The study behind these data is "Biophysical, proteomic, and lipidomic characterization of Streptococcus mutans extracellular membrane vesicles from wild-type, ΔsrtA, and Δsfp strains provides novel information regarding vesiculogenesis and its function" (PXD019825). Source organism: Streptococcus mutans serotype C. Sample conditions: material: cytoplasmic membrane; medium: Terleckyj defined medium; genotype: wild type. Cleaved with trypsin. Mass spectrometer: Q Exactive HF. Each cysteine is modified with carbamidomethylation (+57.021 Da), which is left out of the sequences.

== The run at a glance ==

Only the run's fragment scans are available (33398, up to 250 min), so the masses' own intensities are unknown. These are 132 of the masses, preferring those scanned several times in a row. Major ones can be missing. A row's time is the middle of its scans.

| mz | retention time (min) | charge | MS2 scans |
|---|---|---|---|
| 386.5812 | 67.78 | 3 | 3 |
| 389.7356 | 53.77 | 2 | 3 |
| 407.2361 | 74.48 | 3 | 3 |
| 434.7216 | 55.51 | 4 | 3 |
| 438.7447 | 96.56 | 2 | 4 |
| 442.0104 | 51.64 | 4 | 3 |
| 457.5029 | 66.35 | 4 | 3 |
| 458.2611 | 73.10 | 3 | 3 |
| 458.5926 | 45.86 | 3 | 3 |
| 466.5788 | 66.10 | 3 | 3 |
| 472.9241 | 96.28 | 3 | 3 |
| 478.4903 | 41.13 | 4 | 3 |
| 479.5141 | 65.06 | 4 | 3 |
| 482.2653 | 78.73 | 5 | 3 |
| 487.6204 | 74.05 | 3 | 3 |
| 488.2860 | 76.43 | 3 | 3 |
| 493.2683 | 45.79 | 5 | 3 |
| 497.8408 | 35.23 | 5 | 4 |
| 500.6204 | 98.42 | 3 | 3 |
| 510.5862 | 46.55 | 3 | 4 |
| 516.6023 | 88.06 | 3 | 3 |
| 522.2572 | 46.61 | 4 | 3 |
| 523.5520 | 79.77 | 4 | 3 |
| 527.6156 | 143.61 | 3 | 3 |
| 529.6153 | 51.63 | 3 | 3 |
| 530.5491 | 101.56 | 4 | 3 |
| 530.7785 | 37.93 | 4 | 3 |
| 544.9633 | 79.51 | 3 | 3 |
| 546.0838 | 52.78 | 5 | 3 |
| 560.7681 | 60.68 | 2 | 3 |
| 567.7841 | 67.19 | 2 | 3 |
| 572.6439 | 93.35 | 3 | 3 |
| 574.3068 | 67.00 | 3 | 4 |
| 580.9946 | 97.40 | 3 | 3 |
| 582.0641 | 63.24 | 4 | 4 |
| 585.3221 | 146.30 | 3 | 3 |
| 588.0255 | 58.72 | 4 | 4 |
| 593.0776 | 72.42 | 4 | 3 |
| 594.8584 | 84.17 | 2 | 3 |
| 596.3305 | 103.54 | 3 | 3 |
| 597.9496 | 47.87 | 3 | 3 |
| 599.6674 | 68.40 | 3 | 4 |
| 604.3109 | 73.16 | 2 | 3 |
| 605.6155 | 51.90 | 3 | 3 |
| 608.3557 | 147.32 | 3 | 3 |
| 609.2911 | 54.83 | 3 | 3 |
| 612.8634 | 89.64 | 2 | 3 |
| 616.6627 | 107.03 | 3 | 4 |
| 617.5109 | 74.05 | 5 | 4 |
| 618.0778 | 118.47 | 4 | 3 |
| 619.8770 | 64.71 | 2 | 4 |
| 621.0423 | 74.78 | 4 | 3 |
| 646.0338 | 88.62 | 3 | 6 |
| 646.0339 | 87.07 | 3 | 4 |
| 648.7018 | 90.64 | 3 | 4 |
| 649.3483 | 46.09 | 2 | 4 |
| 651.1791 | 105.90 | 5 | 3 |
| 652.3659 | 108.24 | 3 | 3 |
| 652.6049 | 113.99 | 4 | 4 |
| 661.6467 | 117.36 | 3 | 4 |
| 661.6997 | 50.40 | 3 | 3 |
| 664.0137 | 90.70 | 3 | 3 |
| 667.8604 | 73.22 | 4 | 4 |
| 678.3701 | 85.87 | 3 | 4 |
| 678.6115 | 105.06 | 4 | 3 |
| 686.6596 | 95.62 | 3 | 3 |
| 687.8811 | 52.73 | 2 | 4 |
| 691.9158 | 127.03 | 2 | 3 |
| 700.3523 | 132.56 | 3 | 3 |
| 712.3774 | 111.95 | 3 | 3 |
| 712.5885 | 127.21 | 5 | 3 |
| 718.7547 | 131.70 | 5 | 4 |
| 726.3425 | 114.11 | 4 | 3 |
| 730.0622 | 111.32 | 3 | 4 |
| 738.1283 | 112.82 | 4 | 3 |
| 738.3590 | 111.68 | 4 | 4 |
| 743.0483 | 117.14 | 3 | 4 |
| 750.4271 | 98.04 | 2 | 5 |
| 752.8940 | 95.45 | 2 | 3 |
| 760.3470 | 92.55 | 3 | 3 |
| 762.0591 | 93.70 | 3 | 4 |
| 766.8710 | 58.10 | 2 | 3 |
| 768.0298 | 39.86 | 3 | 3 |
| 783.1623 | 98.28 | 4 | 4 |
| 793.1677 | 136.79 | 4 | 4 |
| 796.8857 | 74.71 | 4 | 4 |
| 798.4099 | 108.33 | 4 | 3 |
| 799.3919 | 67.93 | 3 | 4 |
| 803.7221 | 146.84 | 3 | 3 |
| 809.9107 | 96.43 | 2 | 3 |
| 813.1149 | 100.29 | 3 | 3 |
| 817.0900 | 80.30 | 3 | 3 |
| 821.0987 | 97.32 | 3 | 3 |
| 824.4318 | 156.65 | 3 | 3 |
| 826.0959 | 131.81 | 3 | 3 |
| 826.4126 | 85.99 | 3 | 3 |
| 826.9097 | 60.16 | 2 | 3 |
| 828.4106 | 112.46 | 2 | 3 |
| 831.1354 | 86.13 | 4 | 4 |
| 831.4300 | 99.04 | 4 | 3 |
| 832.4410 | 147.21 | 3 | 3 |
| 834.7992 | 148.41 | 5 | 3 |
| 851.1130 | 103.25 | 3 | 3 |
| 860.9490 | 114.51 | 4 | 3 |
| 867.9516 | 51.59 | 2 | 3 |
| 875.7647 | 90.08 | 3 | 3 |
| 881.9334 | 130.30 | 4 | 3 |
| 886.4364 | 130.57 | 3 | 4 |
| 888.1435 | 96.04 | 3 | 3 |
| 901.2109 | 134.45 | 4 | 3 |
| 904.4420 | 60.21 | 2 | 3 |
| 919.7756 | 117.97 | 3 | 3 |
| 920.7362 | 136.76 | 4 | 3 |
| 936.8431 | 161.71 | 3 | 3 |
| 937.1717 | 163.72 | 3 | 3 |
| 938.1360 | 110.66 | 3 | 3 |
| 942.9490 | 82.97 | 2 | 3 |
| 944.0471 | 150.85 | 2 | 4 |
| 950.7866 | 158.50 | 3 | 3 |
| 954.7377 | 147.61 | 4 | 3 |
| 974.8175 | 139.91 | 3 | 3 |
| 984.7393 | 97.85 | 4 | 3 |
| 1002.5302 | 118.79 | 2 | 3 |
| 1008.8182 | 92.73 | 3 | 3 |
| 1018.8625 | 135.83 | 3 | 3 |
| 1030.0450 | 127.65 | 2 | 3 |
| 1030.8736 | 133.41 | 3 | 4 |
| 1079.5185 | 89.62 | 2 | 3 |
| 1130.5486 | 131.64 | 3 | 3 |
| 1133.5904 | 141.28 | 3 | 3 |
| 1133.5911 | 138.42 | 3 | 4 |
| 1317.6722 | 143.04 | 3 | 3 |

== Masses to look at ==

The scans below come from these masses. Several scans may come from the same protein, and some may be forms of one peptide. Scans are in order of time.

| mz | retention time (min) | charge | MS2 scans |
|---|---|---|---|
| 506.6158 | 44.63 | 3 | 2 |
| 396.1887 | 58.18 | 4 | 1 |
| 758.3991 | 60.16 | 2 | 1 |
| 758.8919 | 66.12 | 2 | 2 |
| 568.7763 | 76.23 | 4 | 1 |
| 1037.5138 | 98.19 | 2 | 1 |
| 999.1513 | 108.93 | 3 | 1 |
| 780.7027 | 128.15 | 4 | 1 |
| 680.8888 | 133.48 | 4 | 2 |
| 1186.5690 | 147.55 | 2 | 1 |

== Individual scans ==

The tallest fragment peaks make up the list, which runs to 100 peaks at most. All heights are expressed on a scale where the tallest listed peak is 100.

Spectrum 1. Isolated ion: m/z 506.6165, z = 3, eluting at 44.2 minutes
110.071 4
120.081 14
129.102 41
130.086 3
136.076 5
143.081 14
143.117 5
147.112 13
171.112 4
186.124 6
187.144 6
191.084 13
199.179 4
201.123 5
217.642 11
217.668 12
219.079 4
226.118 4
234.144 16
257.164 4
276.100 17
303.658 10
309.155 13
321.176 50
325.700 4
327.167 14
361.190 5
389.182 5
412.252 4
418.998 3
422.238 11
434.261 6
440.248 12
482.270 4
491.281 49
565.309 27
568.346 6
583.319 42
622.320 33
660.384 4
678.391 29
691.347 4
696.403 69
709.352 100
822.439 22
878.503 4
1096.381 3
Peptide: AGKPAGTLISMGISSK [99%]
Source protein: Aminotransferase (SMU_841, Q8DUR2)
Peaks accounted for: 120.081 [b3-H2O(2+)], 129.102 [y1-H2O], 130.086 [y1-NH3], 143.117 [int GI-CO], 147.112 [y1], 171.112 [int GI], 186.124 [int GK], 191.084 [int SM-CO], 201.123 [int IS], 219.079 [int SM], 226.118 [int PAG], 234.144 [y2], 276.100 [int SMG], 321.176 [y3], 327.167 [int PAGT], 389.182 [int ISMG], 434.261 [y4], 440.248 [b10-NH3(2+)], 482.270 [b6], 491.281 [y5], 565.309 [b7-H2O], 583.319 [b7], 622.320 [y6], 678.391 [b8-H2O], 691.347 [y7-H2O], 696.403 [b8], 709.352 [y7], 822.439 [y8], 878.503 [b10-H2O]

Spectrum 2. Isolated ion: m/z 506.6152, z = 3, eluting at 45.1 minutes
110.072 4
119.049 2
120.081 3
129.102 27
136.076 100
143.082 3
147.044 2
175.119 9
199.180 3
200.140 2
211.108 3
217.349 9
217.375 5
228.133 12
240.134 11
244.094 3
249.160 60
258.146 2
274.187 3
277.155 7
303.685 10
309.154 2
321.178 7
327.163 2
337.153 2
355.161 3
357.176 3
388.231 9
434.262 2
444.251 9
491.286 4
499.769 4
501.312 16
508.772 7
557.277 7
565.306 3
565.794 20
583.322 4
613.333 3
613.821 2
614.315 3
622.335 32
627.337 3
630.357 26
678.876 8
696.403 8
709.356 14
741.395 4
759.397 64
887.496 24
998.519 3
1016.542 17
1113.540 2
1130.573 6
Same precursor as scan 1. Shared peaks include scan 1's b7, b8, y3, y4, y5 and y7.
Peptide: AGKPAGTLISMGISSK [90%]
Source protein: Aminotransferase (SMU_841, Q8DUR2)
Peaks accounted for: 120.081 [b3-H2O(2+)], 129.102 [y1-H2O], 240.134 [b3-NH3], 321.178 [y3], 434.262 [y4], 491.286 [y5], 565.306 [b7-H2O], 583.322 [b7], 696.403 [b8], 709.356 [y7]
Likely also present: YILNEKEELNVR [z=3] - 175.119 [y1], 274.187 [y2], 277.155 [b2], 388.231 [y3], 501.312 [y4], 630.357 [y5], 759.397 [y6], 887.496 [y7], 1016.542 [y8]

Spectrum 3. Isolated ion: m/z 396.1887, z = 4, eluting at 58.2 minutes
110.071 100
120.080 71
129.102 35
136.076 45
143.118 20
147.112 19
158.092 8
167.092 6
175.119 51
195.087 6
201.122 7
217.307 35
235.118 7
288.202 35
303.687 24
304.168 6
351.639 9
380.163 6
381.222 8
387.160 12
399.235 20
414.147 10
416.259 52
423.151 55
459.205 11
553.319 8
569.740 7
Peptide: unidentified

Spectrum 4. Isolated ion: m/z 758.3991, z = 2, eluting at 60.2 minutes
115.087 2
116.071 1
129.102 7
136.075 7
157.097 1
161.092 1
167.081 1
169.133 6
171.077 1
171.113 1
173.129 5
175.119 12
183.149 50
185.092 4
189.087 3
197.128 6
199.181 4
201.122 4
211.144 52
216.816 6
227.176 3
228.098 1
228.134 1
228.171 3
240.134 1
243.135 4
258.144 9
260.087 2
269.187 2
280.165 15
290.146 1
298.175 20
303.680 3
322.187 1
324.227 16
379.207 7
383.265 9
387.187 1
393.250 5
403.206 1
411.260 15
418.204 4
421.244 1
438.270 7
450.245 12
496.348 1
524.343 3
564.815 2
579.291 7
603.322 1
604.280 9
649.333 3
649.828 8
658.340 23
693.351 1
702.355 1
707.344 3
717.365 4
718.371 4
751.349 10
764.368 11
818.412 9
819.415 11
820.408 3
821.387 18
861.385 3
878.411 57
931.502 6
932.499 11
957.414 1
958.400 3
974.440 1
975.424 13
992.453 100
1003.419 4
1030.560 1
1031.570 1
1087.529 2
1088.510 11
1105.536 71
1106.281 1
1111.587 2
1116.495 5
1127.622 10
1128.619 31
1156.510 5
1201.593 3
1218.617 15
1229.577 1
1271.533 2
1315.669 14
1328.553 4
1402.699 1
Peptide: ISPLLNGGGQEAGFR [99%]
Source protein: Aminotransferase (SMU_841, Q8DUR2)
Peaks accounted for: 157.097 [int SP-CO], 167.081 [int SP-H2O], 173.129 [a2], 175.119 [y1], 183.149 [int PL-CO], 185.092 [int SP], 199.181 [int LL-CO], 201.122 [b2], 211.144 [int PL], 227.176 [int LL], 228.134 [int LN], 280.165 [b3-H2O], 298.175 [b3], 322.187 [y2], 324.227 [int PLL], 379.207 [y3], 383.265 [a4], 393.250 [b4-H2O], 411.260 [b4], 438.270 [int PLLN], 450.245 [y4], 496.348 [a5], 524.343 [b5], 579.291 [y5], 649.333 [y13-H2O(2+)], 649.828 [y13-NH3(2+)], 658.340 [y13(2+)], 707.344 [y6], 764.368 [y7], 821.387 [y8], 861.385 [y9-NH3], 878.411 [y9], 974.440 [y10-H2O], 975.424 [y10-NH3], 992.453 [y10], 1087.529 [y11-H2O], 1088.510 [y11-NH3], 1105.536 [y11], 1201.593 [y12-NH3], 1218.617 [y12], 1315.669 [y13], 1402.699 [y14]
Likely also present: SGLEPVITNSLNNR [z=2] - 258.144 [b3], 387.187 [b4], 403.206 [y3], 603.322 [y5], 717.365 [y6], 818.412 [y7], 1030.560 [y9]

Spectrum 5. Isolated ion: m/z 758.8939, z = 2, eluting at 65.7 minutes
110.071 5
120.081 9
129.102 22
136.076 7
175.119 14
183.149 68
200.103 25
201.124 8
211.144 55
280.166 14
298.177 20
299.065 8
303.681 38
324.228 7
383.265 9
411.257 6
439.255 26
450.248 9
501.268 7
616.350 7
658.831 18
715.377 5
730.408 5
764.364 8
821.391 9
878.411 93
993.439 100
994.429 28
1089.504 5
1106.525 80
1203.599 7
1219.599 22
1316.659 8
Compared with scan 4, the neutral mass is about 0.99 Da heavier. Shared peaks include that scan's b2, b3, b4, y1, y4, y7, y8 and y9. Moved by the same mass, divided by the ion's charge: that scan's y10 to 993.439, y11 to 1106.525, y12 to 1219.599, y13 to 1316.659, y13(2+) to 658.831.
Peptide: ISPLLN[Deamidated]GGGQEAGFR [99%]
Source protein: Aminotransferase (SMU_841, Q8DUR2)
Peaks accounted for: 120.081 [Imm-F], 175.119 [y1], 183.149 [int PL-CO], 201.124 [b2], 211.144 [int PL], 280.166 [b3-H2O], 298.177 [b3], 324.228 [int PLL], 383.265 [a4], 411.257 [b4], 439.255 [int PLLN[Deamidated]], 450.248 [y4], 658.831 [y13(2+)], 764.364 [y7], 821.391 [y8], 878.411 [y9], 993.439 [y10], 1089.504 [y11-NH3], 1106.525 [y11], 1219.599 [y12], 1316.659 [y13]

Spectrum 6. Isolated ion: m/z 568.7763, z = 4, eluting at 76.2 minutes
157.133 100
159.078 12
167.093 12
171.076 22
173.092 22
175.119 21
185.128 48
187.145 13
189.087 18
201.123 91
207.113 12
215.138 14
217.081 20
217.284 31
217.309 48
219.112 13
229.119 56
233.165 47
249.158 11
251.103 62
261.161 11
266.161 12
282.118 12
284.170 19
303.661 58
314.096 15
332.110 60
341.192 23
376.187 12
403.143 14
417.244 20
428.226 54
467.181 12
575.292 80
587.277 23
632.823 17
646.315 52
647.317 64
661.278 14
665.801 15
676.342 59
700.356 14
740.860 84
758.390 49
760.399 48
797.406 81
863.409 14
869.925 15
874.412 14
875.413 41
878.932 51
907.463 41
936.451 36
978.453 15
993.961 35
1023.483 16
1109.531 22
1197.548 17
Peptide: IATDDYLTDRVDFATFSGHK [99%]
Source protein: Aminotransferase (SMU_841, Q8DUR2)
Peaks accounted for: 157.133 [a2], 185.128 [b2], 266.161 [y2-H2O], 282.118 [int SGH], 284.170 [y2], 314.096 [int TDD-H2O], 332.110 [int TDD], 341.192 [y3], 403.143 [int ATDD], 428.226 [y4], 575.292 [y5], 632.823 [y11(2+)], 661.278 [b6-H2O], 676.342 [y6], 740.860 [y13(2+)], 797.406 [y14(2+)], 869.925 [y15-H2O(2+)], 875.413 [b8-H2O], 878.932 [y15(2+)], 936.451 [y16(2+)], 993.961 [y17(2+)]

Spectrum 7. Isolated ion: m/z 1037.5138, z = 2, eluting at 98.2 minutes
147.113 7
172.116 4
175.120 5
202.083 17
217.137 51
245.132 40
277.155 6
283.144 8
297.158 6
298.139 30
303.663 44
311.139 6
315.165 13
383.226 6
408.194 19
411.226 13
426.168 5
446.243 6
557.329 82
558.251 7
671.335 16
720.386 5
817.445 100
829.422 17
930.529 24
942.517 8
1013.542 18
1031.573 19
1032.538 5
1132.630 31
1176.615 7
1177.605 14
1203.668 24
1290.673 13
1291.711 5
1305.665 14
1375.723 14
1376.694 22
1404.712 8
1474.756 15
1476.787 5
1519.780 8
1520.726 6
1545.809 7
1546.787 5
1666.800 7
Peptide: MIYFDNSATTLPYPEAIK [99%]
Source protein: Aminotransferase (SMU_841, Q8DUR2)
Peaks accounted for: 147.113 [y1], 202.083 [int NS], 217.137 [a2], 245.132 [b2], 277.155 [int IY], 283.144 [int YF-CO], 298.139 [int PEA], 311.139 [int YF], 408.194 [b3], 411.226 [int PEAI], 426.168 [int YFD], 557.329 [y5], 671.335 [int PYPEAI], 720.386 [y6], 817.445 [y7], 930.529 [y8], 1031.573 [y9], 1132.630 [y10], 1203.668 [y11], 1290.673 [y12], 1404.712 [y13], 1519.780 [y14], 1666.800 [y15]

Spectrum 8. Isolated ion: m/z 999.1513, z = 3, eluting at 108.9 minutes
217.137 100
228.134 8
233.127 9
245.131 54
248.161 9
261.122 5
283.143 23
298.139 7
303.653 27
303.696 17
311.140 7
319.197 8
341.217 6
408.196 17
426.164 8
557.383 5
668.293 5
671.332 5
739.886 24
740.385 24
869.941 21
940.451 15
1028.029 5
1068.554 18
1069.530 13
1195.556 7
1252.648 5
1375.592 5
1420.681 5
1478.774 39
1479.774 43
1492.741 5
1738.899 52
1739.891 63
Relative to scan 7, this peptide measures about 921.42 Da heavier. Shared peaks include scan 7's b2 and b3. Moved by the same mass: scan 7's y1 to 1068.554 (y9 here), y5 to 1478.774 (y13 here), y7 to 1738.899 (y15 here).
Peptide: MIYFDNSATTLPYPEAIKTYEEVATK [90%]
Source protein: Aminotransferase (SMU_841, Q8DUR2)
Peaks accounted for: 217.137 [a2], 233.127 [int PY-CO], 245.131 [b2], 248.161 [y2], 261.122 [int PY], 283.143 [int YF-CO], 298.139 [int PEA], 311.140 [int YF], 319.197 [y3], 408.196 [b3], 426.164 [int YFD], 739.886 [y13(2+)], 740.385 [y13(2+)+i], 869.941 [y15(2+)], 940.451 [y8], 1068.554 [y9], 1478.774 [y13], 1479.774 [y13+i], 1738.899 [y15], 1739.891 [y15+i]

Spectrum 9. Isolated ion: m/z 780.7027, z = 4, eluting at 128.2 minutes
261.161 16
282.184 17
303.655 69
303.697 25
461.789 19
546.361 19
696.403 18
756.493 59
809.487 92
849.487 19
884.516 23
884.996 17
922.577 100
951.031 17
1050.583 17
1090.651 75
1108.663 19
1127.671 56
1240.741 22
Peptide: LLRPDTILVSIMAVNNEIGSVQPIKAISK [90%]
Source protein: Aminotransferase (SMU_841, Q8DUR2)
Peaks accounted for: 461.789 [b8(2+)], 546.361 [y5], 696.403 [b6], 756.493 [y7], 809.487 [b7], 884.516 [y17(2+)], 922.577 [b8], 1090.651 [b10-H2O], 1108.663 [b10], 1127.671 [y11], 1240.741 [y12]

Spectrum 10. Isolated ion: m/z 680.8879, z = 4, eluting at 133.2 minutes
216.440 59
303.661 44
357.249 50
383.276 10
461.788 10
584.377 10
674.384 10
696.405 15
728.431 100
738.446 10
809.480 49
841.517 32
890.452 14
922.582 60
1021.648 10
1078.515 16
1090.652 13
Compared with scan 9, the neutral mass is about 399.26 Da lighter. The peaks in common include that scan's b6, b7, b8 and b8(2+).
Peptide: LLRPDTILVSIMAVNNEIGSVQPIK [90%]
Source protein: Aminotransferase (SMU_841, Q8DUR2)
Peaks accounted for: 357.249 [y3], 383.276 [b3], 461.788 [b8(2+)], 584.377 [y5], 696.405 [b6], 728.431 [y7], 809.480 [b7], 841.517 [y8], 922.582 [b8], 1021.648 [b9], 1090.652 [b10-H2O]

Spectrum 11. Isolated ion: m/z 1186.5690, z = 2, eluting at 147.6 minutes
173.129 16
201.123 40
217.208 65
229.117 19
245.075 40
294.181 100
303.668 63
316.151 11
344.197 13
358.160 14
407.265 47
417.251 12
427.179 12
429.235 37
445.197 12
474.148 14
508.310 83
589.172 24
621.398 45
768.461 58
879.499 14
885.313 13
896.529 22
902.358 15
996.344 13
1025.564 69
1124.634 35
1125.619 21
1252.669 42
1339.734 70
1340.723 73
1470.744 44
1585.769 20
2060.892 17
Peptide: LSLDEDNDMSQVEQFLTIFK [99%]
Source protein: Aminotransferase (SMU_841, Q8DUR2)
Peaks accounted for: 173.129 [a2], 201.123 [b2], 229.117 [int LD], 245.075 [int DE], 294.181 [y2], 316.151 [int SLD], 358.160 [int LDE], 407.265 [y3], 429.235 [b4], 474.148 [int DEDN], 508.310 [y4], 621.398 [y5], 768.461 [y6], 879.499 [y7-NH3], 896.529 [y7], 902.358 [b8], 1025.564 [y8], 1124.634 [y9], 1252.669 [y10], 1339.734 [y11], 1470.744 [y12], 1585.769 [y13]

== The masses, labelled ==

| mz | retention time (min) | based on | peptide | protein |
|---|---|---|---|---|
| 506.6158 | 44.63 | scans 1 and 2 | AGKPAGTLISMGISSK | Aminotransferase (Q8DUR2) |
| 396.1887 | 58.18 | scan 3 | unassigned | - |
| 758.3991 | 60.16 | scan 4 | ISPLLNGGGQEAGFR | Aminotransferase (Q8DUR2) |
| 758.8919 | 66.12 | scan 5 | ISPLLN[Deamidated]GGGQEAGFR | Aminotransferase (Q8DUR2) |
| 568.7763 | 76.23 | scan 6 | IATDDYLTDRVDFATFSGHK | Aminotransferase (Q8DUR2) |
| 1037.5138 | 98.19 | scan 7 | MIYFDNSATTLPYPEAIK | Aminotransferase (Q8DUR2) |
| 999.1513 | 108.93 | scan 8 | MIYFDNSATTLPYPEAIKTYEEVATK | Aminotransferase (Q8DUR2) |
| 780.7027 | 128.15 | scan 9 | LLRPDTILVSIMAVNNEIGSVQPIKAISK | Aminotransferase (Q8DUR2) |
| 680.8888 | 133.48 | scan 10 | LLRPDTILVSIMAVNNEIGSVQPIK | Aminotransferase (Q8DUR2) |
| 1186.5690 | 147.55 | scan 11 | LSLDEDNDMSQVEQFLTIFK | Aminotransferase (Q8DUR2) |

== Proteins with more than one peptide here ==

- Scans 1, 2, 4, 5, 6, 7, 8, 9, 10 and 11: 8 peptides of Aminotransferase (SMU_841, Q8DUR2). These scans cover residues 1-26, 134-162, 183-202, 220-234, 328-343 and 351-370 of its 380 residues.